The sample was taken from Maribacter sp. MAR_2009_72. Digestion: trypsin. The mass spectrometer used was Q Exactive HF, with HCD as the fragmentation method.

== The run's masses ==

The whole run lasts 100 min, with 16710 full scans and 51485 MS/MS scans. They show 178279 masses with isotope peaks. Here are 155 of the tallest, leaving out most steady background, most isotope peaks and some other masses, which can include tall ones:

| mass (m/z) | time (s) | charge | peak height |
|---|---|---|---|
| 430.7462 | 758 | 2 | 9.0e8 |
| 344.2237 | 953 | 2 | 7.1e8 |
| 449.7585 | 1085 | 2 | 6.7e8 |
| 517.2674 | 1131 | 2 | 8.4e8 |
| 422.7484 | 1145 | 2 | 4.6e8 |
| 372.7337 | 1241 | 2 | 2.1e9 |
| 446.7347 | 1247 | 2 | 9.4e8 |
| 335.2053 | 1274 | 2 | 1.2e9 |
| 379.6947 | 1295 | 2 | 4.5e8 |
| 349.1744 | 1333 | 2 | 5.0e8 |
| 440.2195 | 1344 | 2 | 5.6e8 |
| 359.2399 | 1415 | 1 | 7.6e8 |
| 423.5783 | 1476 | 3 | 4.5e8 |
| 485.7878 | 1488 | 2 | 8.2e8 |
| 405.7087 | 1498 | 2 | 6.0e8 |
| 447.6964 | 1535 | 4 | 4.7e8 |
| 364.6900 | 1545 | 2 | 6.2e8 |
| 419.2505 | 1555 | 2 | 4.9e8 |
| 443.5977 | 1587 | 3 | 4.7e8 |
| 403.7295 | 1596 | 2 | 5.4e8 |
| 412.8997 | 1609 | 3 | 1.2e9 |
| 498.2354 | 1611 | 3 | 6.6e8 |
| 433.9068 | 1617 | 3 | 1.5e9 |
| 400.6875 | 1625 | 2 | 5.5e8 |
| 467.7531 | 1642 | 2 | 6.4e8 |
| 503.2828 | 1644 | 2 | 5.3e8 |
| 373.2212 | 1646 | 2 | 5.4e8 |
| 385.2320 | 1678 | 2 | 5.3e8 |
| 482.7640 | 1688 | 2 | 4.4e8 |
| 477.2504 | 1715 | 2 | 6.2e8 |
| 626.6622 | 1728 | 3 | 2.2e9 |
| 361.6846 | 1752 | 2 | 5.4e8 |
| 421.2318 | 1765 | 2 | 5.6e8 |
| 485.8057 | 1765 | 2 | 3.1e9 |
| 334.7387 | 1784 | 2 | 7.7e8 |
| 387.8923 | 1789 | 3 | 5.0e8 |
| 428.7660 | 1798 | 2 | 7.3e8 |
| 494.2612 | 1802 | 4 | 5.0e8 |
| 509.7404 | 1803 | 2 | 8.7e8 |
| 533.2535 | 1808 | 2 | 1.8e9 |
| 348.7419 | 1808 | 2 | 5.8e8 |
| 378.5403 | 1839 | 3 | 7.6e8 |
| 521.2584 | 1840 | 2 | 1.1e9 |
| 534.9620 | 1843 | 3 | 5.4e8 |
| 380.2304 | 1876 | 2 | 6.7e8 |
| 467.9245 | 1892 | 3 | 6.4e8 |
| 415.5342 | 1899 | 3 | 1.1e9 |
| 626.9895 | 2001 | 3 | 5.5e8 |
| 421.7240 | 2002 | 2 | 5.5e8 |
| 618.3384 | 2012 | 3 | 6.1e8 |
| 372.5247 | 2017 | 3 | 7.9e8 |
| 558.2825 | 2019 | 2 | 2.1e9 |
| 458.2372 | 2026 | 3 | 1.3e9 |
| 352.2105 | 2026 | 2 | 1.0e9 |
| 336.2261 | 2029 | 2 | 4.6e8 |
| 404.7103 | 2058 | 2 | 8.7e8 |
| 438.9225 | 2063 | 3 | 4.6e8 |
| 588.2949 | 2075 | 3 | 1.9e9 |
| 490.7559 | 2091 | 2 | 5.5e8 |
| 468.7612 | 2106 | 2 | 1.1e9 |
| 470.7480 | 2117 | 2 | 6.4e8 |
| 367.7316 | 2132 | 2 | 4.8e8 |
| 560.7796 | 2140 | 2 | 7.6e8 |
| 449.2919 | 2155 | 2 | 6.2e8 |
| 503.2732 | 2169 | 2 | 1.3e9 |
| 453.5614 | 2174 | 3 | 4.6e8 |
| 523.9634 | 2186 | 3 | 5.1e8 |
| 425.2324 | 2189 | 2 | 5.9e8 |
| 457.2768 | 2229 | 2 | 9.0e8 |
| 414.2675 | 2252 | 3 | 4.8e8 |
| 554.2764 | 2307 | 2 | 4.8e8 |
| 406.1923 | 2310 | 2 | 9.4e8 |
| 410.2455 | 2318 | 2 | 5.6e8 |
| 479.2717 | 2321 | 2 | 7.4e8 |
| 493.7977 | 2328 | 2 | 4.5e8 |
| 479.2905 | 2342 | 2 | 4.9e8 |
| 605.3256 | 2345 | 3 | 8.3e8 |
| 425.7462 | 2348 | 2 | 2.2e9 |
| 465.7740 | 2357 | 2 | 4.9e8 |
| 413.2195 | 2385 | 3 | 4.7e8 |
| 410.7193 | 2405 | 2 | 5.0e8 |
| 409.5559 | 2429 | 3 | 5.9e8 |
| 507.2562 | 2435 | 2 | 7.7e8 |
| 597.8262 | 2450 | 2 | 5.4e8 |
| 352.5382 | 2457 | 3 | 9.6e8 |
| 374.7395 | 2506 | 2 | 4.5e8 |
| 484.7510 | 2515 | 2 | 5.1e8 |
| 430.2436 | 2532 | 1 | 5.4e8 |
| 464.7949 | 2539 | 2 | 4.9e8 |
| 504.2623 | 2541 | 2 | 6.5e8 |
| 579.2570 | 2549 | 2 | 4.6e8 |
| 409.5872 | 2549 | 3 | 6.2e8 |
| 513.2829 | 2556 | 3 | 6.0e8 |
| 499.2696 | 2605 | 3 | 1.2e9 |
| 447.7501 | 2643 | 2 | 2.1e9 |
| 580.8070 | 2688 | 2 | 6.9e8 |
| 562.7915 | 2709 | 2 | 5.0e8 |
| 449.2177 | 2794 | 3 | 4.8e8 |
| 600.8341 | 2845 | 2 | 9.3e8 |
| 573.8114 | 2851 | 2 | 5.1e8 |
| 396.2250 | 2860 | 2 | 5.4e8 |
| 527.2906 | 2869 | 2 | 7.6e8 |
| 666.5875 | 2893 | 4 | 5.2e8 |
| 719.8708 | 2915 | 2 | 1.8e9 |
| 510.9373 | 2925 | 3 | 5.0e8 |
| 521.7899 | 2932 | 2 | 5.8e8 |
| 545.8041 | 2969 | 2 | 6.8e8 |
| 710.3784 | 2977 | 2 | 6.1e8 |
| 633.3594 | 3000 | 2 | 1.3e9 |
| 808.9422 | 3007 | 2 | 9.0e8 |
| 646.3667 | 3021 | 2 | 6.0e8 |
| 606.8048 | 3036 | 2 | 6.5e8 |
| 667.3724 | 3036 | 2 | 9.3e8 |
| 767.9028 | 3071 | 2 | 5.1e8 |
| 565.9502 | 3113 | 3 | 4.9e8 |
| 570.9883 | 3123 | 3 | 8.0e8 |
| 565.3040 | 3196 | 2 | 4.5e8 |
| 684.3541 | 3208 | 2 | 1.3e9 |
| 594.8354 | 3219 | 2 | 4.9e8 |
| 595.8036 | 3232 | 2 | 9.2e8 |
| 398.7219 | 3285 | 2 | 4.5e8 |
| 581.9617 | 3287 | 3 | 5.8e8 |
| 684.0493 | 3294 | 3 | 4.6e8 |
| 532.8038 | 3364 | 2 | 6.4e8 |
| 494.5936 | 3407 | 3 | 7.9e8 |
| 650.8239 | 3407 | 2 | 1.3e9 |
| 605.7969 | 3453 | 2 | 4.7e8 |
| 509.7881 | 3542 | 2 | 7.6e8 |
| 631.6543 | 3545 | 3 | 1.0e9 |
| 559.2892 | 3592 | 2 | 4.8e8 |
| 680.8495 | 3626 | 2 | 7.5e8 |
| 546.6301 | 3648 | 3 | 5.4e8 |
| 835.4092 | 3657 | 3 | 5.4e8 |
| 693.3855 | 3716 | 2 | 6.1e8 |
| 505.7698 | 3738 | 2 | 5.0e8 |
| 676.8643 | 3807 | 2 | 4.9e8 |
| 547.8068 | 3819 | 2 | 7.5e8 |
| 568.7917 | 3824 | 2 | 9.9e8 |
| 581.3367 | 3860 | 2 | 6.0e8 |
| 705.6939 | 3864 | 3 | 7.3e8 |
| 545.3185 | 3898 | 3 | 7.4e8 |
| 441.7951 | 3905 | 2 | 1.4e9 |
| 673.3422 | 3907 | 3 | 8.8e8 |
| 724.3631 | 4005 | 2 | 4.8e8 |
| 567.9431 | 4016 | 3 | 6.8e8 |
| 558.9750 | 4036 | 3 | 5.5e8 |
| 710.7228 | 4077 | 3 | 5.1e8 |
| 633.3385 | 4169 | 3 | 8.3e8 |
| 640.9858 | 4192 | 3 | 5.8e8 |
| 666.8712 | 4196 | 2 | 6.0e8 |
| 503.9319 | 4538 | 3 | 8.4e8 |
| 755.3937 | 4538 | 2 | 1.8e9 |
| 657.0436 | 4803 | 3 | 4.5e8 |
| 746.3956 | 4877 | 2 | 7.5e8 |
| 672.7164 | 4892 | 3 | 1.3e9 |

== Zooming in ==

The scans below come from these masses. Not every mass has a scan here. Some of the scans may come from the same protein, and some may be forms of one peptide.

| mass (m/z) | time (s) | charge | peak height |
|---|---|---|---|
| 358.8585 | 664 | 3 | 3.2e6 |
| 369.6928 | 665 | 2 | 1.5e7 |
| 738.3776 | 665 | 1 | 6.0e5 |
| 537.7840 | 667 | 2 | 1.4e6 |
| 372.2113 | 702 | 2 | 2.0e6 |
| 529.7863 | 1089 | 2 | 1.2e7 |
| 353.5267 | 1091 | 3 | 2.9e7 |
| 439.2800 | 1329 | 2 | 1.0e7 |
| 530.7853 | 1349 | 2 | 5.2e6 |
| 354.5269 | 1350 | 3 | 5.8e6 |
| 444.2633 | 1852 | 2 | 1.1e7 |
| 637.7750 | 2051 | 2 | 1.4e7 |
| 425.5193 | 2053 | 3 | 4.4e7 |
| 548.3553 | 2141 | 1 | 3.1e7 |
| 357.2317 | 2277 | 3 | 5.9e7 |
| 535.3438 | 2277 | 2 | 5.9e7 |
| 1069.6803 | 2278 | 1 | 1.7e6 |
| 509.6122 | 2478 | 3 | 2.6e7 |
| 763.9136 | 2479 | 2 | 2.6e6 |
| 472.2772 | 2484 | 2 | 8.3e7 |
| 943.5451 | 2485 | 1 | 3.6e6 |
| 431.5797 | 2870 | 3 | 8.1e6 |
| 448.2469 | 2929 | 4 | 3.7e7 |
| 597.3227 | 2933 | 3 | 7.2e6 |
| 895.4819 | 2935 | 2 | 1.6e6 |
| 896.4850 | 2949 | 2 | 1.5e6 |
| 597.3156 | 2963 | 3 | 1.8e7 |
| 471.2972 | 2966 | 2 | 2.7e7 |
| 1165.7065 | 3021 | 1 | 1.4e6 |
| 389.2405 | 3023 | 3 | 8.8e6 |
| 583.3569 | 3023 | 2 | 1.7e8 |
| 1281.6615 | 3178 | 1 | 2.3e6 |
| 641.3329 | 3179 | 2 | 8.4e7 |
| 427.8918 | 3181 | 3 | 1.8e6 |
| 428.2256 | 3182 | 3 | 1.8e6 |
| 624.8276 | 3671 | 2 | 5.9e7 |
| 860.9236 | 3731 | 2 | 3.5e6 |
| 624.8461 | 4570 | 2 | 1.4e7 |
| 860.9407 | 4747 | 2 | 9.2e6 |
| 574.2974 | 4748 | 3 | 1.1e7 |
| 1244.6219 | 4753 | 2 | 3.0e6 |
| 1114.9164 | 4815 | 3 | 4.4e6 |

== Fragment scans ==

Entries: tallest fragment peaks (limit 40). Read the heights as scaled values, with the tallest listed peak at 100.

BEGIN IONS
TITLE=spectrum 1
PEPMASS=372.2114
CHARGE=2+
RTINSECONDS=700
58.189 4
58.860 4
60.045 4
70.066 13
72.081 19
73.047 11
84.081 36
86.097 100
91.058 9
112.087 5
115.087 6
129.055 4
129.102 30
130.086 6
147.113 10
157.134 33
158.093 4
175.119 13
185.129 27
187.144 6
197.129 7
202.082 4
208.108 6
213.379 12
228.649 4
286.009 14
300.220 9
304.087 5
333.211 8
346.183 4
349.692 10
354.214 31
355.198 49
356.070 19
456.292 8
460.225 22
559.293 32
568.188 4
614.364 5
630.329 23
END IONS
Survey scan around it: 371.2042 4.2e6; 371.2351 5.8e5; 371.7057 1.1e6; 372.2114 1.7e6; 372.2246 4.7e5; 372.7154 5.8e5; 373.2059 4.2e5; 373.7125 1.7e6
Peak assignments: y_1 = 175.119; y_3 = 346.183; y_4 = 460.225; y_5 = 559.293; y_6 = 630.329; b_2 = 185.129; y_1-17 = 158.093; a_2 = 157.134; Imm-V = 72.081; Imm-L/I = 86.097; Imm-R-17 = 112.087
Putative peptide: IAVNNGR, 99%

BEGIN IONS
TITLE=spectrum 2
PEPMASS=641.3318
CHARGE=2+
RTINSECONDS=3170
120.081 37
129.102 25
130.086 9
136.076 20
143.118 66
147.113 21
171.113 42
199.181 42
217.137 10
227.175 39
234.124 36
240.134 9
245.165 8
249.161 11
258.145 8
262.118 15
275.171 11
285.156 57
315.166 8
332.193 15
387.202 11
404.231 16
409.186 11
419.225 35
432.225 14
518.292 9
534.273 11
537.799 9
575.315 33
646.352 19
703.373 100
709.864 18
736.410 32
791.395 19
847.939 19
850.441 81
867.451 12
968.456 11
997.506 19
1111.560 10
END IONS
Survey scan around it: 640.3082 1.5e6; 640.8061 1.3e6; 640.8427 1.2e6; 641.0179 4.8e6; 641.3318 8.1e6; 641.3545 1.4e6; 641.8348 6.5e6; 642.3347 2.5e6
Peak assignments: y_1 = 147.113; y_3 = 275.171; y_4 = 332.193; y_5 = 419.225; y_6 = 518.292; y_7 = 575.315; y_8 = 646.352; y_9 = 703.373; y_10 = 850.441; y_11 = 997.506; y_12 = 1111.560; b_2 = 171.113; b_3 = 285.156; b_4 = 432.225; y_1-18 = 129.102; y_1-17 = 130.086; y_3-17 = 258.145; y_4-17 = 315.166; a_2 = 143.118; a_4 = 404.231; int NF-28 = 234.124; int NF = 262.118; int NFF = 409.186; Imm-F = 120.081
Putative peptide: GINFFGAGVSGGAK, 99%

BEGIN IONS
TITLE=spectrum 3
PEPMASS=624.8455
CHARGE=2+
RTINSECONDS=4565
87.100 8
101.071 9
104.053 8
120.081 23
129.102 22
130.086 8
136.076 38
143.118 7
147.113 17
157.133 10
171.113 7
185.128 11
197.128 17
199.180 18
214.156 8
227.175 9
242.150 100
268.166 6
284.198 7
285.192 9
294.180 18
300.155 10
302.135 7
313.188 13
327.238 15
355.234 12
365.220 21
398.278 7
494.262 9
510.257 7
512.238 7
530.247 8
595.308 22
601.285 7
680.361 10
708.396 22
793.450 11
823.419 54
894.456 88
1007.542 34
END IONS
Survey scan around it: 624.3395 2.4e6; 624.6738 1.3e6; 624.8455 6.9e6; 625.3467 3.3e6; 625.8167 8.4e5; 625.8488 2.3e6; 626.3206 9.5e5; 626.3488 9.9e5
Peak assignments: y_1 = 147.113; y_2 = 294.180; y_3 = 365.220; y_4 = 494.262; y_5 = 595.308; y_6 = 708.396; y_7 = 823.419; y_8 = 894.456; y_9 = 1007.542; b_3 = 242.150; b_4 = 355.234; y_1-18 = 129.102; y_1-17 = 130.086; a_2 = 101.071; a_3 = 214.156; a_4 = 327.238; int GL-28 = 143.118; int LA-28 = 157.133; int GL = 171.113; int LA = 185.128; int LL-28 = 199.180; int LL = 227.175; int GLL = 284.198; int LAD = 300.155; int TEA = 302.135; Imm-F = 120.081
Putative peptide: AGLLADITEAFK, 99%

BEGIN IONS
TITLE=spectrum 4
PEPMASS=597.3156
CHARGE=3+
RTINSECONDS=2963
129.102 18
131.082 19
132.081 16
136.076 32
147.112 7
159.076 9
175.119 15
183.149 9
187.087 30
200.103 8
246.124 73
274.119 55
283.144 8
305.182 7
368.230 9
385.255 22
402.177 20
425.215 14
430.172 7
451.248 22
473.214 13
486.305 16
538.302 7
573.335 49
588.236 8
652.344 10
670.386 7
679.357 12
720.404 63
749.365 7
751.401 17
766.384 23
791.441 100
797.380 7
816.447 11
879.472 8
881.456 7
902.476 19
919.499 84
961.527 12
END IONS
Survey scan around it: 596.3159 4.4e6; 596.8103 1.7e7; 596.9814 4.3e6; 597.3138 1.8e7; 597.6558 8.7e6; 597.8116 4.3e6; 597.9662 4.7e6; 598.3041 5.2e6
Peak assignments: y_1 = 147.112; y_3 = 305.182; y_7 = 751.401; y_9 = 961.527; y_12^2+ = 670.386; y_14^2+ = 816.447; b_2 = 159.076; b_5 = 588.236; y_1-18 = 129.102; a_2 = 131.082; Imm-Y = 136.076
Putative peptide: SAYEHIKPIFEAVSAK, 90%

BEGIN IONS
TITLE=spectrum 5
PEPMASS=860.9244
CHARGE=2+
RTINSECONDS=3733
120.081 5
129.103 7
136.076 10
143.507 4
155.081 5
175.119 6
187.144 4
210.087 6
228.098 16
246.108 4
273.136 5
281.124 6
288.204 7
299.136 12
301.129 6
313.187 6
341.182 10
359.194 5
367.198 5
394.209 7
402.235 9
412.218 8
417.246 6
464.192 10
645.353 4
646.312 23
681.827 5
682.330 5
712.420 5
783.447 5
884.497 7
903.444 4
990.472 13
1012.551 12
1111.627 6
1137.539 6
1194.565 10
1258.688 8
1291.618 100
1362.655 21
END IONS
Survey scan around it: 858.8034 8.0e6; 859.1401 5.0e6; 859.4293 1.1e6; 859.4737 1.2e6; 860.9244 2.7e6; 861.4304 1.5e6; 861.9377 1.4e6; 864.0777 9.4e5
Peak assignments: y_1 = 175.119; y_2 = 288.204; y_3 = 417.246; y_5 = 645.353; y_7 = 903.444; y_8 = 990.472; y_9 = 1137.539; y_10 = 1194.565; y_11 = 1291.618; y_11^2+ = 646.312; y_12 = 1362.655; y_12^2+ = 681.827; b_3 = 246.108; b_4 = 359.194; b_3-18 = 228.098; b_4-18 = 341.182; b_5-18 = 412.218; int PG = 155.081; Imm-F = 120.081; y_12^2+ iso1 = 682.330
Putative peptide: GSTIAPGFSEELDELR, 99%
Probable second peptide in the scan: NWYFVQTAAINPAAR (2+, m/z 861.44): b_2 = 301.129; b_3 = 464.192; y_8 = 783.447; y_9 = 884.497; y_10 = 1012.551; y_11 = 1111.627; y_12 = 1258.688

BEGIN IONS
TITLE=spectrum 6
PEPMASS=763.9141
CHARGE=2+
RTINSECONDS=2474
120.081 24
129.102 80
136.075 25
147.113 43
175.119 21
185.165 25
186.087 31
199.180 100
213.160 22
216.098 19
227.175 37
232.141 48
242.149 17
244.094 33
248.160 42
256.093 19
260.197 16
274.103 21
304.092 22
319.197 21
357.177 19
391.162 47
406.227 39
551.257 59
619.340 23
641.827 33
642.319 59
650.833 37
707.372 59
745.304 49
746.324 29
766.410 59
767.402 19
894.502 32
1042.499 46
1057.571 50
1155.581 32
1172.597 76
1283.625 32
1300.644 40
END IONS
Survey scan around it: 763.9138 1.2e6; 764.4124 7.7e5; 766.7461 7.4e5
Peak assignments: y_1 = 147.113; y_2 = 248.160; y_3 = 319.197; y_4 = 406.227; y_6 = 619.340; y_7 = 766.410; y_8 = 894.502; y_9 = 1057.571; y_10 = 1172.597; y_11 = 1300.644; y_11^2+ = 650.833; y_12^2+ = 707.372; b_2 = 227.175; y_1-18 = 129.102; y_10-17 = 1155.581; y_11-17 = 1283.625; y_11-18^2+ = 641.827; y_11-17^2+ = 642.319; a_2 = 199.180; int QD-28 = 216.098; int LQ = 242.149; int QD = 244.094; int LQD = 357.177; Imm-F = 120.081; Imm-Y = 136.075
Putative peptide: ILQDYKFNVSATK, 99%

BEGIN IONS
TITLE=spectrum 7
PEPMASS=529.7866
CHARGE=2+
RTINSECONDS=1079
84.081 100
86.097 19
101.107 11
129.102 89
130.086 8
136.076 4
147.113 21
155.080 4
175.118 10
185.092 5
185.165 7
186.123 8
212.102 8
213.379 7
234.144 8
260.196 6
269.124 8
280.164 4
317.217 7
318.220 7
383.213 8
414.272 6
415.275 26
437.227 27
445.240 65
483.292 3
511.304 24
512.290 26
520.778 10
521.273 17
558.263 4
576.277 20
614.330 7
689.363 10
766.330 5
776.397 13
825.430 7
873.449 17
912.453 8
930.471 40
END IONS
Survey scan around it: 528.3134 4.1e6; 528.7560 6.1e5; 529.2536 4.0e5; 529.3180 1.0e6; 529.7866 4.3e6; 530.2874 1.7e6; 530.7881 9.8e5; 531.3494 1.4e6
Peak assignments: y_1 = 147.113; y_2 = 234.144; y_5 = 445.240; y_6 = 576.277; y_7 = 689.363; y_8 = 776.397; y_9 = 873.449; y_9^2+ = 437.227; y_10 = 930.471; b_2 = 186.123; b_5 = 483.292; b_6 = 614.330; b_9 = 825.430; b_10 = 912.453; y_1-18 = 129.102; y_1-17 = 130.086; y_6-18 = 558.263; a_1 = 101.107; precursor-18^2+ = 520.778; precursor-17^2+ = 521.273; int GP = 155.080; int PS = 185.092; int PGG = 212.102; Imm-K-17 = 84.081; Imm-L/I = 86.097
Putative peptide: KGPSIMPGGSK, 99%

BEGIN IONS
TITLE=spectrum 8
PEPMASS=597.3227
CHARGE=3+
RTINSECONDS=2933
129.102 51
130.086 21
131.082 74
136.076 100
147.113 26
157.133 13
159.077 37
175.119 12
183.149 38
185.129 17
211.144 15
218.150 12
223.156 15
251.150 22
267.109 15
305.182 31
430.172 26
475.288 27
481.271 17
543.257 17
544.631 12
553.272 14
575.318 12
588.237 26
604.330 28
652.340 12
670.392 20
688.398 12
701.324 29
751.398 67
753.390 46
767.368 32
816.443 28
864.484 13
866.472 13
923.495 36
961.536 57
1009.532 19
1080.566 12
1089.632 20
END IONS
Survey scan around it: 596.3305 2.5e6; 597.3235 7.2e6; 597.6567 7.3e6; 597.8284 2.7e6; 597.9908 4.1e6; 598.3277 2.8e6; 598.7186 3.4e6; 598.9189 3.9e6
Same precursor as scan 4. Shared peaks include that scan's b_2, b_5, y_1, y_3, y_7, y_9, y_12^2+ and y_14^2+.
Peak assignments: y_1 = 147.113; y_2 = 218.150; y_3 = 305.182; y_5 = 475.288; y_6 = 604.330; y_7 = 751.398; y_8 = 864.484; y_9 = 961.536; y_9^2+ = 481.271; y_10 = 1089.632; y_12^2+ = 670.392; y_14^2+ = 816.443; y_14^3+ = 544.631; b_2 = 159.077; b_5 = 588.237; b_6 = 701.324; y_1-18 = 129.102; y_1-17 = 130.086; a_2 = 131.082; int PI-28 = 183.149; int PI = 211.144; int HI-28 = 223.156; int HI = 251.150; int EH = 267.109; int YEH = 430.172; int YEHI = 543.257; Imm-Y = 136.076
Putative peptide: SAYEHIKPIFEAVSAK, 99%
Probable second peptide in the scan: TGLGLSLYSQR (2+, m/z 597.83): y_1 = 175.119; y_4 = 553.272; y_6 = 753.390; y_7 = 866.472; y_8 = 923.495

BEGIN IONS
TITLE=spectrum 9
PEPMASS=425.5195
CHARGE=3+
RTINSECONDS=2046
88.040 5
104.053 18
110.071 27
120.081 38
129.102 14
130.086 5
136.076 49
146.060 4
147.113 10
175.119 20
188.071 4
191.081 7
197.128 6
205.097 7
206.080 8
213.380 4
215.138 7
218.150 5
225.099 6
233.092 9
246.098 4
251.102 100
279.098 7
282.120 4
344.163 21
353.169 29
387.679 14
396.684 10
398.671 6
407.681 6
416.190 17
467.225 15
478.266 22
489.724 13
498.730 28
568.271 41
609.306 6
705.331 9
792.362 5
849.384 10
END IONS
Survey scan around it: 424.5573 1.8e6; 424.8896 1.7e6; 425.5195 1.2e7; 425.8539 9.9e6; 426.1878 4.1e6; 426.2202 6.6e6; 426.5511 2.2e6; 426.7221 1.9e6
Peak assignments: y_1 = 175.119; y_3 = 467.225; y_4 = 568.271; y_5 = 705.331; y_5^2+ = 353.169; y_6 = 792.362; y_6^2+ = 396.684; y_7 = 849.384; y_8^2+ = 498.730; b_2 = 279.098; y_5-18^2+ = 344.163; y_6-18^2+ = 387.679; y_7-18^2+ = 416.190; y_8-18^2+ = 489.724; a_1 = 88.040; a_2 = 251.102; int FG = 205.097; int SH = 225.099; int GSH = 282.120; Imm-H = 110.071; Imm-F = 120.081; Imm-Y = 136.076
Putative peptide: DYFGSHTYER, 99%

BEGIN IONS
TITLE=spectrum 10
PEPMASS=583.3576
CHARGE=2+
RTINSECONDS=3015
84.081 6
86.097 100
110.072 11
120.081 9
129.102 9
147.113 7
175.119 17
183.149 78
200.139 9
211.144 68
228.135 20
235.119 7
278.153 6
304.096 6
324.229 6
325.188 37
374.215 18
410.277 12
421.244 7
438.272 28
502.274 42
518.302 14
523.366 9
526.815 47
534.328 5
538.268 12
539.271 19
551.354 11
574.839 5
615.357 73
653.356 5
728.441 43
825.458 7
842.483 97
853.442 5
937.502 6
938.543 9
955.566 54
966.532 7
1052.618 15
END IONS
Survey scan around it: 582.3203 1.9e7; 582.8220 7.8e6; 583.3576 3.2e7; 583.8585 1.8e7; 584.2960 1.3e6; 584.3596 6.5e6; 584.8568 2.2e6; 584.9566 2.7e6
Peak assignments: y_1 = 175.119; y_3 = 374.215; y_4 = 502.274; y_5 = 615.357; y_6 = 728.441; y_7 = 842.483; y_8 = 955.566; y_9 = 1052.618; y_9^2+ = 526.815; b_2 = 211.144; b_3 = 324.229; b_4 = 438.272; b_5 = 551.354; y_7-17 = 825.458; y_8-17 = 938.543; y_9-17^2+ = 518.302; b_4-17 = 421.244; b_5-17 = 534.328; a_2 = 183.149; a_4 = 410.277; precursor-17^2+ = 574.839; int LN-28 = 200.139; int LN = 228.135; int PLN = 325.188; Imm-L/I = 86.097
Putative peptide: LPLNLIQAQR, 99%

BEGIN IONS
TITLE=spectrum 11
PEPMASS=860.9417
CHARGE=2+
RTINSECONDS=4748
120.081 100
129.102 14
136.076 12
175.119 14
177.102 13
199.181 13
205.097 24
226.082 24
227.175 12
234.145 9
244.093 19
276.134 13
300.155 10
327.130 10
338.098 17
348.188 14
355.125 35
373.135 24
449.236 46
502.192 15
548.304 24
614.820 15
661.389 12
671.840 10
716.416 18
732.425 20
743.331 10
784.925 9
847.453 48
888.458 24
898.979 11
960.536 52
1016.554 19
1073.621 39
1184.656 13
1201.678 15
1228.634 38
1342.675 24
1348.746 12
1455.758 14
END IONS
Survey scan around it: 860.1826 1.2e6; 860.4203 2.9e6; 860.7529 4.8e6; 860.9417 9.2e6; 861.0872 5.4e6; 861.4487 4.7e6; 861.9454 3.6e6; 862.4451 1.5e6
Peak assignments: y_2 = 234.145; y_3 = 348.188; y_4 = 449.236; y_5 = 548.304; y_6 = 661.389; y_7 = 732.425; y_8 = 847.453; y_9 = 960.536; y_10 = 1073.621; y_11 = 1201.678; y_12 = 1348.746; b_2 = 244.093; b_3 = 373.135; y_1-18 = 129.102; y_11-17 = 1184.656; b_2-18 = 226.082; b_3-18 = 355.125; b_4-18 = 502.192; b_6-18 = 743.331; int LI-28 = 199.181; int LI = 227.175; int FQ = 276.134; int IDA = 300.155; Imm-F = 120.081
Putative peptide: ENEFQLIDALVTNSK, 99%

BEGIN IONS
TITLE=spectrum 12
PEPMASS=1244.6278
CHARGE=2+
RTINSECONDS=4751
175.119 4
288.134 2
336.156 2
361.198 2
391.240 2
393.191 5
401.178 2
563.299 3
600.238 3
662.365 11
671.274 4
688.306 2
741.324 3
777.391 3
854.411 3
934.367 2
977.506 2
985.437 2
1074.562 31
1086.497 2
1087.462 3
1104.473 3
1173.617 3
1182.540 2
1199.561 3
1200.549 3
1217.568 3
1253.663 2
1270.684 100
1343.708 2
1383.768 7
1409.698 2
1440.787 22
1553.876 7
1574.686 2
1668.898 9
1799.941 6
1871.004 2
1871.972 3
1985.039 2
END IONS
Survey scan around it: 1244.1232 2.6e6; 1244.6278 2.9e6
Peak assignments: y_1 = 175.119; y_3 = 393.191; y_5 = 563.299; y_6 = 662.365; y_7 = 777.391; y_9 = 977.506; y_10 = 1074.562; y_12 = 1270.684; y_13 = 1383.768; y_14 = 1440.787; y_15 = 1553.876; y_16 = 1668.898; y_17 = 1799.941; y_19 = 1985.039; b_2 = 288.134; b_6 = 688.306; b_8 = 934.367; b_10 = 1104.473; b_11 = 1217.568; y_12-17 = 1253.663; b_5-17 = 600.238; b_6-17 = 671.274; b_10-17 = 1087.462; b_11-18 = 1199.561; b_11-17 = 1200.549; int SQNA = 401.178
Putative peptide: WTSQNAMDLGIPVPSIDVAVSMR with an M+1 precursor, 99%

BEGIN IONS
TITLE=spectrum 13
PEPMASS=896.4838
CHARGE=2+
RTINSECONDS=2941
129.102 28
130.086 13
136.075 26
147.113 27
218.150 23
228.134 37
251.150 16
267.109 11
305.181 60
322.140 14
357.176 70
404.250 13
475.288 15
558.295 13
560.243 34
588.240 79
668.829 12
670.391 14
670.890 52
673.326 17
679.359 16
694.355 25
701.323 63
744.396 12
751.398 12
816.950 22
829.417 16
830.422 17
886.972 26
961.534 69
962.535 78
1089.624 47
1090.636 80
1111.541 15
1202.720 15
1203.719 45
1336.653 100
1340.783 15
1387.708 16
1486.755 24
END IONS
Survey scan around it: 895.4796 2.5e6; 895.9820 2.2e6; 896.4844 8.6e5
Peak assignments: y_1 = 147.113; y_2 = 218.150; y_3 = 305.181; y_4 = 404.250; y_5 = 475.288; y_7 = 751.398; y_9 = 961.534; y_10 = 1089.624; y_11 = 1202.720; y_12^2+ = 670.391; b_3 = 322.140; b_5 = 588.240; b_6 = 701.323; b_7 = 829.417; y_1-18 = 129.102; y_1-17 = 130.086; a_5 = 560.243; a_6 = 673.326; precursor-17^2+ = 886.972; int HI = 251.150; int EH = 267.109; int PIFEA = 558.295; Imm-Y = 136.075; y_12^2+ iso1 = 670.890; b_7 iso1 = 830.422; y_9 iso1 = 962.535; y_10 iso1 = 1090.636; y_11 iso1 = 1203.719
Putative peptide: SAYEHIKPIFEAVSAK with an M+2 precursor, 99%

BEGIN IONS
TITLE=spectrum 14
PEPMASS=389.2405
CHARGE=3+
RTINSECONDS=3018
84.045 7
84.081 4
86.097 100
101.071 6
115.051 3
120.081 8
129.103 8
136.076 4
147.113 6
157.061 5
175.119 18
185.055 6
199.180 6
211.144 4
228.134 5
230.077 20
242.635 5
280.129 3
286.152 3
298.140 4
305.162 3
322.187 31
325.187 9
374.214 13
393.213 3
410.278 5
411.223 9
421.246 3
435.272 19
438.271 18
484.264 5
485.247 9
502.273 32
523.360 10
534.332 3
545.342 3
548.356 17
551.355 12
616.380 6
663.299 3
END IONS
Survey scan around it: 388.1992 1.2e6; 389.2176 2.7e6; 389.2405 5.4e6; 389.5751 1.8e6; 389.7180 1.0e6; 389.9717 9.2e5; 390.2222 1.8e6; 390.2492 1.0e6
Same neutral mass as scan 10, at another charge and at about the same time. Recurring here: that scan's b_2, b_4, b_5, y_1, y_3 and y_4.
Peak assignments: y_1 = 175.119; y_3 = 374.214; y_4 = 502.273; b_2 = 211.144; b_4 = 438.271; b_5 = 551.355; y_2-17 = 286.152; y_4-18 = 484.264; y_4-17 = 485.247; b_4-17 = 421.246; b_5-17 = 534.332; a_4 = 410.278; a_5 = 523.360; int LN = 228.134; int PLN = 325.187; Imm-Q-17 = 84.045; Imm-L/I = 86.097; Imm-Q = 101.071
Putative peptide: LPLNLIQAQR, 99%

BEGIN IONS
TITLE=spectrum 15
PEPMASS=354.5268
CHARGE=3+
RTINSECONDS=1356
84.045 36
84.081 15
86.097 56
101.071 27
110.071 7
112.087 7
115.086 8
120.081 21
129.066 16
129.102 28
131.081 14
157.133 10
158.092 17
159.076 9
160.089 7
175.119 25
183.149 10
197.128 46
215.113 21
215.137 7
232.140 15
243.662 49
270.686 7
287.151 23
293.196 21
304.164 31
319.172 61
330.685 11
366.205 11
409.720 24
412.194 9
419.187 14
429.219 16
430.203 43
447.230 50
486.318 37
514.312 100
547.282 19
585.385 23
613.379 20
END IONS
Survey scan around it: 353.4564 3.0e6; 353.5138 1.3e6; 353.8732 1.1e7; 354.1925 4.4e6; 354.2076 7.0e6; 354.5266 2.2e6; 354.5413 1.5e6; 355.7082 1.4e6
Peak assignments: y_1 = 175.119; y_2 = 304.164; y_3 = 419.187; y_4 = 547.282; y_5^2+ = 330.685; y_6^2+ = 366.205; y_7^2+ = 409.720; y_1-17 = 158.092; a_2 = 215.137; Imm-E-18 = 84.045; Imm-K-17 = 84.081; Imm-L/I = 86.097; Imm-R-17 = 112.087
Putative peptide: EISALKDER with an M+1 precursor, 85% or ELSALKDER with an M+1 precursor, 15%
Leucine and isoleucine cannot be told apart here.

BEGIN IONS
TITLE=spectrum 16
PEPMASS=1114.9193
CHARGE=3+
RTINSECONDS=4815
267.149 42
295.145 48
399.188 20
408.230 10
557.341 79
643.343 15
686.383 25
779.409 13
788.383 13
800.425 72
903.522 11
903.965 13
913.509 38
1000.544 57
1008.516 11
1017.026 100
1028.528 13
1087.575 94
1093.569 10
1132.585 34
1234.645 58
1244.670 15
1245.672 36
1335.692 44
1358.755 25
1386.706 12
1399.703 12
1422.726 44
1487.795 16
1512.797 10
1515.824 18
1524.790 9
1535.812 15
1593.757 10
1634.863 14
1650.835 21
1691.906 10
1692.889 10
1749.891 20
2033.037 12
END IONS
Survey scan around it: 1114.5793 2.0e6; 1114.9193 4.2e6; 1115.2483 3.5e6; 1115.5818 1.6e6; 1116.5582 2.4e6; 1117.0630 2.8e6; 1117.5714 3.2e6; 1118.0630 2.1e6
Peak assignments: y_5 = 557.341; y_6 = 686.383; y_7 = 800.425; y_8 = 913.509; y_9 = 1000.544; y_10 = 1087.575; y_11 = 1234.645; y_12 = 1335.692; y_13 = 1422.726; y_14 = 1535.812; y_15 = 1650.835; b_2 = 295.145; b_3 = 408.230; b_7 = 779.409; b_10 = 1093.569; b_15 = 1691.906; b_16^2+ = 903.965; a_2 = 267.149; int EPTA = 399.188
Putative peptide: FFLSANVSNLLDKEIDLSTFSSLNEPTALR with an M+1 precursor, 99%

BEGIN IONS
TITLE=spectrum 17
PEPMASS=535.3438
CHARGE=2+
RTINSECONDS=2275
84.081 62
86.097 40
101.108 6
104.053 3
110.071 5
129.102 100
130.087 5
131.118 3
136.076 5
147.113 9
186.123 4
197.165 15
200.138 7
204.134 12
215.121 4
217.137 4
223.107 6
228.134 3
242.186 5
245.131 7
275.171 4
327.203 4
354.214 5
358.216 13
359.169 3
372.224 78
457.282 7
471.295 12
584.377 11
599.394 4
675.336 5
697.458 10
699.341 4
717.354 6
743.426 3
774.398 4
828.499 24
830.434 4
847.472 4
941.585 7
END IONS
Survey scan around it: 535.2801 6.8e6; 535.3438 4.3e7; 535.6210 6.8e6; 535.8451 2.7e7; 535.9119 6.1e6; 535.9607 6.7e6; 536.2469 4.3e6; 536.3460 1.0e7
Peak assignments: y_1 = 147.113; y_2 = 204.134; y_3 = 275.171; y_4 = 372.224; y_5 = 471.295; y_6 = 584.377; y_7 = 697.458; y_8 = 828.499; y_9 = 941.585; b_2 = 242.186; b_5 = 599.394; y_1-18 = 129.102; y_1-17 = 130.087; y_2-18 = 186.123; y_4-18 = 354.214; a_1 = 101.108; int IM-28 = 217.137; int IM = 245.131; int IML = 358.216; int MLLV = 457.282; Imm-K-17 = 84.081; Imm-L/I = 86.097; Imm-M = 104.053
Putative peptide: KIMLLVPAGK, 99%

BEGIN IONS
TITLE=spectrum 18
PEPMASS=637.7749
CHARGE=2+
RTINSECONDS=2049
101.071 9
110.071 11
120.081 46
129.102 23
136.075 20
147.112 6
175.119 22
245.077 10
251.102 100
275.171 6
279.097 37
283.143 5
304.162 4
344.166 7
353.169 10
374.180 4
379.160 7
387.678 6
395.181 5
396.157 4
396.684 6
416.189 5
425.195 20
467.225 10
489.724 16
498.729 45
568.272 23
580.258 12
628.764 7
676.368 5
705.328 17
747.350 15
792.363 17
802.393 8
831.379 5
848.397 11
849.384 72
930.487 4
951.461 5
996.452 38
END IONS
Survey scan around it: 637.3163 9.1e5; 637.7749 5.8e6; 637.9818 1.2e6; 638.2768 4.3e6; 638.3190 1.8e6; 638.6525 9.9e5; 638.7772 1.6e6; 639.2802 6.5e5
The same neutral mass as scan 9, at another charge and at about the same time. Recurring here: that scan's y_3, y_4, y_5, y_5^2+, y_6, y_6^2+, y_7 and y_8^2+.
Peak assignments: y_1 = 175.119; y_2 = 304.162; y_3 = 467.225; y_4 = 568.272; y_5 = 705.328; y_5^2+ = 353.169; y_6 = 792.363; y_6^2+ = 396.684; y_7 = 849.384; y_7^2+ = 425.195; y_8 = 996.452; y_8^2+ = 498.729; y_9^2+ = 580.258; b_2 = 279.097; y_5-18^2+ = 344.166; y_6-18^2+ = 387.678; y_7-18 = 831.379; y_7-18^2+ = 416.189; y_8-18^2+ = 489.724; a_2 = 251.102; precursor-18^2+ = 628.764; Imm-H = 110.071; Imm-F = 120.081; Imm-Y = 136.075
Putative peptide: DYFGSHTYER, 99%
Probable second peptide in the scan: KYAEIAM(+15.99)QITPSSEAEK (3+, m/z 637.98): y_1 = 147.112; b_6 = 676.368; y_7 = 747.350; y_8 = 848.397; b_8 = 951.461

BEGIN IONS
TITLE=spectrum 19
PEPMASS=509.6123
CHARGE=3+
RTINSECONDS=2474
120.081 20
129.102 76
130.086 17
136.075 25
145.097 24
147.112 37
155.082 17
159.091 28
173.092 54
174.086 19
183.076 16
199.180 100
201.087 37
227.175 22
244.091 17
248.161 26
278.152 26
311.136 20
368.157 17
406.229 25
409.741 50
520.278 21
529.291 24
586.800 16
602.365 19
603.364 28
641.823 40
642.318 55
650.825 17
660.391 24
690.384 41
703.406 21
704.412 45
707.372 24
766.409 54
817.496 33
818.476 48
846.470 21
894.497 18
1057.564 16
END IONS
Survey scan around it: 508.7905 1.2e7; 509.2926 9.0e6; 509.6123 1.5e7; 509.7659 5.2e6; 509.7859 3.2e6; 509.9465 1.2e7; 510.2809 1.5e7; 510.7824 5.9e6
Same neutral mass as scan 6, at another charge and at about the same time. Recurring here: scan 6's y_1, y_2, y_4, y_7, y_8, y_9, y_11^2+ and y_12^2+.
Peak assignments: y_1 = 147.112; y_2 = 248.161; y_4 = 406.229; y_7 = 766.409; y_8 = 894.497; y_9 = 1057.564; y_9^2+ = 529.291; y_10^2+ = 586.800; y_11^2+ = 650.825; y_12^2+ = 707.372; b_2 = 227.175; y_1-18 = 129.102; y_1-17 = 130.086; y_9-18^2+ = 520.278; y_11-18^2+ = 641.823; y_11-17^2+ = 642.318; a_2 = 199.180; int AT-28 = 145.097; int AT-18 = 155.082; int AT = 173.092; int QD = 244.091; Imm-F = 120.081; Imm-Y = 136.075
Putative peptide: ILQDYKFNVSATK, 99%

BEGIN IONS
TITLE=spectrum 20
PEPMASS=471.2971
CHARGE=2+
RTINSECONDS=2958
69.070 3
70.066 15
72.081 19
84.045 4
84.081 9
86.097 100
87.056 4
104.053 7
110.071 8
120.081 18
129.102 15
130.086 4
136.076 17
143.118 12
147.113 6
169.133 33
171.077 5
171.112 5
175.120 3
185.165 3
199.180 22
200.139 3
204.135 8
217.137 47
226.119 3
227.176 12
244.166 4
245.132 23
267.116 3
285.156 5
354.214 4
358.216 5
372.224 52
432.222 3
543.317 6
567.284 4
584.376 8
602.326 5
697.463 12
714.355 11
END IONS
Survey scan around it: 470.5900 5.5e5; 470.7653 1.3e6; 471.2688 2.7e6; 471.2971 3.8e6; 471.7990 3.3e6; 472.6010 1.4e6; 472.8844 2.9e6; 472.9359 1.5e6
Compared with scan 17, this peptide measures about 128.09 Da lighter. Shared peaks include that scan's y_1, y_2, y_4, y_6 and y_7.
Peak assignments: y_1 = 147.113; y_2 = 204.135; y_4 = 372.224; y_6 = 584.376; y_7 = 697.463; b_2 = 245.132; b_3 = 358.216; y_1-18 = 129.102; y_1-17 = 130.086; y_4-18 = 354.214; a_2 = 217.137; int LL-28 = 199.180; int PAG = 226.119; int LL = 227.176; Imm-P = 70.066; Imm-V = 72.081; Imm-K-17 = 84.081; Imm-L/I = 86.097; Imm-M = 104.053
Putative peptide: IMLLVPAGK, 99%

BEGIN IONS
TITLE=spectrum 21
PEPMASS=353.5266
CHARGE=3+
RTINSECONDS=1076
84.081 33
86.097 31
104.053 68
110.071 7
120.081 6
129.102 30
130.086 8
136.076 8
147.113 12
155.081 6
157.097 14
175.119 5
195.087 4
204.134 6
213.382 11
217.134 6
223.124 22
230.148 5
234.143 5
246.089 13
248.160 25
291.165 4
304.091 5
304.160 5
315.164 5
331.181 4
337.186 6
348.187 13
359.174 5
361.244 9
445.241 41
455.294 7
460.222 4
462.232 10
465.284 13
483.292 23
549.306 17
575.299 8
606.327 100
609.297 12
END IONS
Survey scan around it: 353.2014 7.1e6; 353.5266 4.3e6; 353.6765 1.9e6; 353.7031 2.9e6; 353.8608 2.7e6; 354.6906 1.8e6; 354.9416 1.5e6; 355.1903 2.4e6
Same neutral mass as scan 7, in a different charge state and at about the same time. The peaks in common include scan 7's b_5, y_1, y_2 and y_5.
Peak assignments: y_1 = 147.113; y_2 = 234.143; y_3 = 291.165; y_4 = 348.187; y_5 = 445.241; y_5^2+ = 223.124; b_5 = 483.292; y_1-18 = 129.102; y_1-17 = 130.086; b_5-18 = 465.284; a_5 = 455.294; Imm-K-17 = 84.081; Imm-L/I = 86.097; Imm-M = 104.053
Putative peptide: KGPSIMPGGSK, 99%

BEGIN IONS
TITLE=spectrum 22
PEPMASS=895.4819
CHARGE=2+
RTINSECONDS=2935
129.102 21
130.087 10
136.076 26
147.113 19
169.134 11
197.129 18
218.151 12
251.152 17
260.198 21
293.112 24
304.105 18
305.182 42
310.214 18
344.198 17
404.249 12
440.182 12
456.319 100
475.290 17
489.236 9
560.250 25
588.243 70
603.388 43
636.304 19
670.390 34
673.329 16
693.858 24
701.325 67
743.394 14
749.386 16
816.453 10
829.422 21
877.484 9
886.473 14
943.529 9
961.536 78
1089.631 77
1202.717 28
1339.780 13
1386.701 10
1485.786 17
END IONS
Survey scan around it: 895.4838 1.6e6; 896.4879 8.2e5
The same neutral mass as scan 8, in a different charge state and at about the same time. Shared peaks include that scan's y_1, y_2, y_3, y_5, y_9, y_10, y_12^2+ and y_14^2+.
Peak assignments: y_1 = 147.113; y_2 = 218.151; y_3 = 305.182; y_4 = 404.249; y_5 = 475.290; y_9 = 961.536; y_10 = 1089.631; y_11 = 1202.717; y_12 = 1339.780; y_12^2+ = 670.390; y_14^2+ = 816.453; b_5 = 588.243; b_6 = 701.325; b_7 = 829.422; b_12 = 1386.701; b_12^2+ = 693.858; b_13 = 1485.786; b_13^2+ = 743.394; y_1-18 = 129.102; y_1-17 = 130.087; y_9-18 = 943.529; a_5 = 560.250; a_6 = 673.329; precursor-18^2+ = 886.473; int HI = 251.152; int YE = 293.112; Imm-Y = 136.076
Putative peptide: SAYEHIKPIFEAVSAK, 99%

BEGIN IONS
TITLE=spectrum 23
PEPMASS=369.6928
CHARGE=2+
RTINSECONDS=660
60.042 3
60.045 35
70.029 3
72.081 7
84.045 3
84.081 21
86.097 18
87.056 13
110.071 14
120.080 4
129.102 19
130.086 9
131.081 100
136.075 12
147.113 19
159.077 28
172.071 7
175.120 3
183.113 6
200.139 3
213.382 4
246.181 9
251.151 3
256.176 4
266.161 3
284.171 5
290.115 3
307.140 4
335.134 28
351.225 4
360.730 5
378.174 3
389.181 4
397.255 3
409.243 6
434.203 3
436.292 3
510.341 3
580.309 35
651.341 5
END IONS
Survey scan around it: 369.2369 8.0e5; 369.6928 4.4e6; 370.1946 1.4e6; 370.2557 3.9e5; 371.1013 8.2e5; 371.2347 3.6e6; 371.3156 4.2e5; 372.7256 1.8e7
Peak assignments: y_1 = 147.113; y_2 = 246.181; y_3 = 409.243; y_5 = 580.309; y_6 = 651.341; b_2 = 159.077; y_1-18 = 129.102; y_1-17 = 130.086; a_1 = 60.045; a_2 = 131.081; int GN = 172.071; int GNY = 335.134; int GNYV = 434.203; Imm-V = 72.081; Imm-K-17 = 84.081; Imm-N = 87.056; Imm-Y = 136.075
Putative peptide: SAGNYVK, 99%

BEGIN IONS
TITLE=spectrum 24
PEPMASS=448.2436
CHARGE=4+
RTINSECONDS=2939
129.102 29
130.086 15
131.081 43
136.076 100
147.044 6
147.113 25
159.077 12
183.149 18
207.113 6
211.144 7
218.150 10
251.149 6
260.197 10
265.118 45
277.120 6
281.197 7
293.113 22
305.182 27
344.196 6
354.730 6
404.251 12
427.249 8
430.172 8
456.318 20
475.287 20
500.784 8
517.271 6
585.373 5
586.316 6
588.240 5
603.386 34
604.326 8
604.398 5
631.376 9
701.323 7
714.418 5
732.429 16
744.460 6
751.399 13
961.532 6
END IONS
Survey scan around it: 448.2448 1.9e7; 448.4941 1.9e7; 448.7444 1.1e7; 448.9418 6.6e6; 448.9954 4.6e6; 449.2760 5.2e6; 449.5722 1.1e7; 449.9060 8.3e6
The same neutral mass as scan 8, in a different charge state and at about the same time. The peaks in common include scan 8's b_6, y_1, y_2, y_3, y_5, y_6, y_7 and y_9.
Peak assignments: y_1 = 147.113; y_2 = 218.150; y_3 = 305.182; y_4 = 404.251; y_5 = 475.287; y_6 = 604.326; y_7 = 751.399; y_9 = 961.532; b_2 = 159.077; b_5 = 588.240; b_6 = 701.323; y_1-18 = 129.102; y_1-17 = 130.086; y_6-18 = 586.316; a_2 = 131.081; int PI-28 = 183.149; int PI = 211.144; int HI = 251.149; int YE-28 = 265.118; int FE = 277.120; int YE = 293.113; int YEH = 430.172; Imm-Y = 136.076
Putative peptide: SAYEHIKPIFEAVSAK, 99%

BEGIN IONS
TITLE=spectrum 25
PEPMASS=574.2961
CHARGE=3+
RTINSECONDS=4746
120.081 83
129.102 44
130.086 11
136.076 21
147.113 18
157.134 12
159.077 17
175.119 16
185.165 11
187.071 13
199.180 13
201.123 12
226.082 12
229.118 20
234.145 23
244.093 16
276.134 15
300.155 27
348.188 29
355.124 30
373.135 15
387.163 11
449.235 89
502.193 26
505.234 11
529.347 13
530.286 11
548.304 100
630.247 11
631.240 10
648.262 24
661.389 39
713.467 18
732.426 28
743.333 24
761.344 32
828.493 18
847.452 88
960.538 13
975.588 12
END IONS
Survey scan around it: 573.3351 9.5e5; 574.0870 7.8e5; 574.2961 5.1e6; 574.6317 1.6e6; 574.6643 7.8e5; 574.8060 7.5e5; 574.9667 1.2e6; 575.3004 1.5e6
Same neutral mass as scan 11, in a different charge state and at about the same time. The peaks in common include that scan's y_2, y_3, y_4, y_5, y_6, y_7, y_8 and y_9.
Peak assignments: y_1 = 147.113; y_2 = 234.145; y_3 = 348.188; y_4 = 449.235; y_5 = 548.304; y_6 = 661.389; y_7 = 732.426; y_8 = 847.452; y_9 = 960.538; b_2 = 244.093; b_3 = 373.135; b_5 = 648.262; b_6 = 761.344; y_1-18 = 129.102; y_1-17 = 130.086; b_2-18 = 226.082; b_3-18 = 355.124; b_4-18 = 502.193; b_5-18 = 630.247; b_5-17 = 631.240; b_6-18 = 743.333; int DA-28 = 159.077; int DA = 187.071; int VT = 201.123; int ID = 229.118; int FQ = 276.134; int IDA = 300.155; Imm-F = 120.081
Putative peptide: ENEFQLIDALVTNSK, 99%

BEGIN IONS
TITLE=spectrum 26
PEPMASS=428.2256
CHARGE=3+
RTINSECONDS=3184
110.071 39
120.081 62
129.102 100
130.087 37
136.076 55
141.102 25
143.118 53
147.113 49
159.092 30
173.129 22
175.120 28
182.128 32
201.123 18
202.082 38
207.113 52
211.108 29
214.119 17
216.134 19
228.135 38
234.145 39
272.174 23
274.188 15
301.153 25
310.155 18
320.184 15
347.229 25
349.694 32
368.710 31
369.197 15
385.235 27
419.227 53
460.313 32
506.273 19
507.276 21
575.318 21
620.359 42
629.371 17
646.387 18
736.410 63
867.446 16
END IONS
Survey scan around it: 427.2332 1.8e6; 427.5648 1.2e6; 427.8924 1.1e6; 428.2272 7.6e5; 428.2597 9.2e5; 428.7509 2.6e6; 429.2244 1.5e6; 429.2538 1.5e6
Peak assignments: y_1 = 147.113; y_5 = 419.227; y_7 = 575.318; y_1-18 = 129.102; y_1-17 = 130.087; y_2-17 = 201.123; a_2 = 143.118; int SGG = 202.082; int AGV = 228.135; int GVSG = 301.153; Imm-F = 120.081
Putative peptide: GINFFGAGVSGGAK with an M+1 precursor, 60% or anything else, 40%

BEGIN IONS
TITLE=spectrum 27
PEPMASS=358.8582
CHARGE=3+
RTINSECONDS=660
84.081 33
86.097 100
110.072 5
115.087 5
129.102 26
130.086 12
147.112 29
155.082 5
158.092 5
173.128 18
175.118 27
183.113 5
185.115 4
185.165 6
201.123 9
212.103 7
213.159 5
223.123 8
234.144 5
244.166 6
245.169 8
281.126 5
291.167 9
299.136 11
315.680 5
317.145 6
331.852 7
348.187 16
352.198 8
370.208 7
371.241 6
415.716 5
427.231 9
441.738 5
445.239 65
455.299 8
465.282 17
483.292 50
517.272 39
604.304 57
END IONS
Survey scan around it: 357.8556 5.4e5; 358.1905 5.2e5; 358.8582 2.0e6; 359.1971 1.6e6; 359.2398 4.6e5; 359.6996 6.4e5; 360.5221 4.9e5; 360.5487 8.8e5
Relative to scan 7, the neutral mass is about 15.99 Da heavier. The peaks in common include that scan's b_5, y_1, y_2 and y_5.
Peak assignments: y_1 = 147.112; y_2 = 234.144; y_3 = 291.167; y_4 = 348.187; y_5 = 445.239; y_5^2+ = 223.123; b_4 = 370.208; b_5 = 483.292; y_1-18 = 129.102; y_1-17 = 130.086; y_5-18 = 427.231; b_4-18 = 352.198; b_5-18 = 465.282; a_5 = 455.299; int GP = 155.082; int SI-28 = 173.128; int SI-18 = 183.113; int SI = 201.123; int PGG = 212.103; int PGGS = 299.136; Imm-K-17 = 84.081; Imm-L/I = 86.097
Putative peptide: KGPSIM(+15.99)PGGSK, 99%

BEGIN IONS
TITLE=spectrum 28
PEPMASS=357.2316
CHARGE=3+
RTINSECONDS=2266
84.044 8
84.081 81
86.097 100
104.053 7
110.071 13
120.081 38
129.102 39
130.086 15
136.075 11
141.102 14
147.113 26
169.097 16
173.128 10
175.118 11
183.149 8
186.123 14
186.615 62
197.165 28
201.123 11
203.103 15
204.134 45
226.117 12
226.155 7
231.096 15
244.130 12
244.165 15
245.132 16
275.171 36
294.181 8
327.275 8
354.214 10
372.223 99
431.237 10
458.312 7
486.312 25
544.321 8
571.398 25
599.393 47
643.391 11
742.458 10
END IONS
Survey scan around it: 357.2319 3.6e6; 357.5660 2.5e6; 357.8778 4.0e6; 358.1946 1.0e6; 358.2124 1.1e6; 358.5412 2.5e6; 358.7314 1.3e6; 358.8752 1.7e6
The same neutral mass as scan 17, in a different charge state and at about the same time. The peaks in common include scan 17's b_5, y_1, y_2, y_3 and y_4.
Peak assignments: y_1 = 147.113; y_2 = 204.134; y_3 = 275.171; y_4 = 372.223; y_4^2+ = 186.615; b_4 = 486.312; b_5 = 599.393; y_1-18 = 129.102; y_1-17 = 130.086; y_2-18 = 186.123; y_4-18 = 354.214; a_4 = 458.312; a_5 = 571.398; int PA-28 = 141.102; int PA = 169.097; int PAG = 226.117; int IM = 245.132; Imm-K-17 = 84.081; Imm-L/I = 86.097; Imm-M = 104.053
Putative peptide: KIMLLVPAGK, 99%

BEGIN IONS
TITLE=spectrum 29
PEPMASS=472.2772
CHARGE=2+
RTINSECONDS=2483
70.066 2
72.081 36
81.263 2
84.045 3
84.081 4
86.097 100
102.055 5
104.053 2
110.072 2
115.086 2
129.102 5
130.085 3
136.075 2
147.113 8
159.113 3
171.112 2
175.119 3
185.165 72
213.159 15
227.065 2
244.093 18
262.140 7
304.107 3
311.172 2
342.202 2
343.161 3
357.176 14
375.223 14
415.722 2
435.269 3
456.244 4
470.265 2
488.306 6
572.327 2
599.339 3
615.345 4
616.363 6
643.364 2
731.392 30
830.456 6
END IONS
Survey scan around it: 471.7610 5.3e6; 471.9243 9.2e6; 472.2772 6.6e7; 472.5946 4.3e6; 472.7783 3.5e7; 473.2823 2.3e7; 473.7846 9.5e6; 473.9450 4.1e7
Peak assignments: y_1 = 147.113; y_2 = 262.140; y_3 = 375.223; y_4 = 488.306; y_5 = 616.363; y_6 = 731.392; y_7 = 830.456; b_2 = 213.159; b_4 = 456.244; y_1-18 = 129.102; y_1-17 = 130.085; y_5-17 = 599.339; a_2 = 185.165; int DQ = 244.093; int ILD = 342.202; int VDQ = 343.161; int DQI = 357.176; Imm-V = 72.081; Imm-Q-17 = 84.045; Imm-K-17 = 84.081; Imm-L/I = 86.097
Putative peptide: LVDQILDK, 99%

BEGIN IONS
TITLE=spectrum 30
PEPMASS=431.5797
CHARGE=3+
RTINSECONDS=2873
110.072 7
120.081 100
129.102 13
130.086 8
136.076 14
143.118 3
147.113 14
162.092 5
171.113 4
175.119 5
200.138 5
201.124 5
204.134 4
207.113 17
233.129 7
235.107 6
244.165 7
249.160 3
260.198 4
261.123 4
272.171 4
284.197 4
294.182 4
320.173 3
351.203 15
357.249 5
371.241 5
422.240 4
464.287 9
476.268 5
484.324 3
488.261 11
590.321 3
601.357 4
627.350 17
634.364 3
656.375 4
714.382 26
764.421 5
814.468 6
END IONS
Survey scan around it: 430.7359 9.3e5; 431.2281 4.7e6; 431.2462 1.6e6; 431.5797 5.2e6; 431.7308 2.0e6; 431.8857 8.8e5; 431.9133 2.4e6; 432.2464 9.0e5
Peak assignments: y_1 = 147.113; y_2 = 260.198; y_3 = 357.249; y_7 = 814.468; y_8^2+ = 476.268; y_10^2+ = 590.321; y_1-18 = 129.102; y_1-17 = 130.086; a_2 = 201.124; Imm-H = 110.072
Putative peptide: LDLHSIEQPIK, 99%
Probable second peptide in the scan: FSYIGFK (2+, m/z 431.23): b_2 = 235.107; y_2 = 294.182; y_3 = 351.203; y_4 = 464.287; y_5 = 627.350; y_6 = 714.382

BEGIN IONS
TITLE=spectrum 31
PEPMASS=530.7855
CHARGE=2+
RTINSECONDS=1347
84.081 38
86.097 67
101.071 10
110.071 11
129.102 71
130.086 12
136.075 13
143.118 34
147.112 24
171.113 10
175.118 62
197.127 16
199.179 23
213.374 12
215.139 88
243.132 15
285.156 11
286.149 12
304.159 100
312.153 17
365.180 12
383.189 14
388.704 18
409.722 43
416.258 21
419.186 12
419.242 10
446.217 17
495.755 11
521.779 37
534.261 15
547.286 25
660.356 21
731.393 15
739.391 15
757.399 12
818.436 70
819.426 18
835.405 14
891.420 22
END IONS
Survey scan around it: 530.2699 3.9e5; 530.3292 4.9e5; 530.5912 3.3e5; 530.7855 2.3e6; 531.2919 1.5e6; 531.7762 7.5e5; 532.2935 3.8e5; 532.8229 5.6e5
Peak assignments: y_1 = 175.118; y_2 = 304.159; y_3 = 419.186; y_4 = 547.286; y_5 = 660.356; y_6 = 731.393; y_7 = 818.436; y_7^2+ = 409.722; b_2 = 243.132; b_7 = 757.399; y_2-18 = 286.149; b_3-18 = 312.153; b_4-18 = 383.189; b_7-18 = 739.391; a_2 = 215.139; precursor-18^2+ = 521.779; Imm-K-17 = 84.081; Imm-L/I = 86.097
Putative peptide: ELSALKDER, 50% or EISALKDER, 50%
Leucine and isoleucine cannot be told apart here.

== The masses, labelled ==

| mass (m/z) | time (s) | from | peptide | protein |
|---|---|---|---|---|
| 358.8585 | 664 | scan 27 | KGPSIM(+15.99)PGGSK | 6-phosphogluconate dehydrogenase, decarboxylating (A0ABY0U8N1) |
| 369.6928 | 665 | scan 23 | SAGNYVK | 6-phosphogluconate dehydrogenase, decarboxylating (A0ABY0U8N1) |
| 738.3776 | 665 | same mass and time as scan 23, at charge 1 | SAGNYVK | 6-phosphogluconate dehydrogenase, decarboxylating (A0ABY0U8N1) |
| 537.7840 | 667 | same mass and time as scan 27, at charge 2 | KGPSIM(+15.99)PGGSK | 6-phosphogluconate dehydrogenase, decarboxylating (A0ABY0U8N1) |
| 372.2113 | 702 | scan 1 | IAVNNGR | - |
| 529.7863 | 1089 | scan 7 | KGPSIMPGGSK | 6-phosphogluconate dehydrogenase, decarboxylating (A0ABY0U8N1) |
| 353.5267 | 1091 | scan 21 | KGPSIMPGGSK | 6-phosphogluconate dehydrogenase, decarboxylating (A0ABY0U8N1) |
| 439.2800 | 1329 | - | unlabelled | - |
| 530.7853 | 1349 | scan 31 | ELSALKDER (I or L uncertain) | 6-phosphogluconate dehydrogenase, decarboxylating (A0ABY0U8N1) |
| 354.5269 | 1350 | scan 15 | EISALKDER with an M+1 precursor | 6-phosphogluconate dehydrogenase, decarboxylating (A0ABY0U8N1) |
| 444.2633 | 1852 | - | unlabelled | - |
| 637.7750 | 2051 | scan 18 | DYFGSHTYER | 6-phosphogluconate dehydrogenase, decarboxylating (A0ABY0U8N1) |
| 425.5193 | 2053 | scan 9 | DYFGSHTYER | 6-phosphogluconate dehydrogenase, decarboxylating (A0ABY0U8N1) |
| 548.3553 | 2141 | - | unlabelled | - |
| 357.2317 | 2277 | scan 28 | KIMLLVPAGK | 6-phosphogluconate dehydrogenase, decarboxylating (A0ABY0U8N1) |
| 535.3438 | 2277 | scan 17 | KIMLLVPAGK | 6-phosphogluconate dehydrogenase, decarboxylating (A0ABY0U8N1) |
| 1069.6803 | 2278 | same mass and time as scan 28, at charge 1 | KIMLLVPAGK | 6-phosphogluconate dehydrogenase, decarboxylating (A0ABY0U8N1) |
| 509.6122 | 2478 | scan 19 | ILQDYKFNVSATK | - |
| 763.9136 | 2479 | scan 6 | ILQDYKFNVSATK | - |
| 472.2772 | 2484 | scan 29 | LVDQILDK | 6-phosphogluconate dehydrogenase, decarboxylating (A0ABY0U8N1) |
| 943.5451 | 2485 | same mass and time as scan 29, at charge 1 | LVDQILDK | 6-phosphogluconate dehydrogenase, decarboxylating (A0ABY0U8N1) |
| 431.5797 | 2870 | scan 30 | LDLHSIEQPIK | - |
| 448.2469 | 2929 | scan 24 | SAYEHIKPIFEAVSAK | 6-phosphogluconate dehydrogenase, decarboxylating (A0ABY0U8N1) |
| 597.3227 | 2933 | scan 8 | SAYEHIKPIFEAVSAK | 6-phosphogluconate dehydrogenase, decarboxylating (A0ABY0U8N1) |
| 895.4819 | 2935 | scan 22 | SAYEHIKPIFEAVSAK | 6-phosphogluconate dehydrogenase, decarboxylating (A0ABY0U8N1) |
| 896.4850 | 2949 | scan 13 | SAYEHIKPIFEAVSAK with an M+2 precursor | 6-phosphogluconate dehydrogenase, decarboxylating (A0ABY0U8N1) |
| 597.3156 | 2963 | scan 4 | SAYEHIKPIFEAVSAK | 6-phosphogluconate dehydrogenase, decarboxylating (A0ABY0U8N1) |
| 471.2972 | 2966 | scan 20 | IMLLVPAGK | 6-phosphogluconate dehydrogenase, decarboxylating (A0ABY0U8N1) |
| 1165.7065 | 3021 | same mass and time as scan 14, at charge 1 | LPLNLIQAQR | 6-phosphogluconate dehydrogenase, decarboxylating (A0ABY0U8N1) |
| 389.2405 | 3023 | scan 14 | LPLNLIQAQR | 6-phosphogluconate dehydrogenase, decarboxylating (A0ABY0U8N1) |
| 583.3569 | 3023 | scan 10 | LPLNLIQAQR | 6-phosphogluconate dehydrogenase, decarboxylating (A0ABY0U8N1) |
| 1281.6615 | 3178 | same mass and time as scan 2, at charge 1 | GINFFGAGVSGGAK | a variant or close relative of 6-phosphogluconate dehydrogenase, decarboxylating (A0ABY0U8N1) |
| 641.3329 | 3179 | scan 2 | GINFFGAGVSGGAK | a variant or close relative of 6-phosphogluconate dehydrogenase, decarboxylating (A0ABY0U8N1) |
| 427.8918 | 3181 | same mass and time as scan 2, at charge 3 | GINFFGAGVSGGAK | a variant or close relative of 6-phosphogluconate dehydrogenase, decarboxylating (A0ABY0U8N1) |
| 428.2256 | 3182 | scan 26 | GINFFGAGVSGGAK with an M+1 precursor (uncertain) | a variant or close relative of 6-phosphogluconate dehydrogenase, decarboxylating (A0ABY0U8N1), if the peptide is right |
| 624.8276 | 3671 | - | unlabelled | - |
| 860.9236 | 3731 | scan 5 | GSTIAPGFSEELDELR | - |
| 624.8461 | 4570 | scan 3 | AGLLADITEAFK | 6-phosphogluconate dehydrogenase, decarboxylating (A0ABY0U8N1) |
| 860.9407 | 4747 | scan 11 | ENEFQLIDALVTNSK | - |
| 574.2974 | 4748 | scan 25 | ENEFQLIDALVTNSK | - |
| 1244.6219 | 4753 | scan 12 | WTSQNAMDLGIPVPSIDVAVSMR with an M+1 precursor | 6-phosphogluconate dehydrogenase, decarboxylating (A0ABY0U8N1) |
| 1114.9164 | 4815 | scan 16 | FFLSANVSNLLDKEIDLSTFSSLNEPTALR with an M+1 precursor | - |

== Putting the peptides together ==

- Scans 2, 3, 4, 7, 8, 9, 10, 12, 13, 14, 15, 17, 18, 20, 21, 22, 23, 24, 27, 28, 29 and 31: 13 peptides of 6-phosphogluconate dehydrogenase, decarboxylating (SAMN05192545_1063, A0ABY0U8N1, Maribacter dokdonensis) or of its close relatives. Scan 26 may belong here too.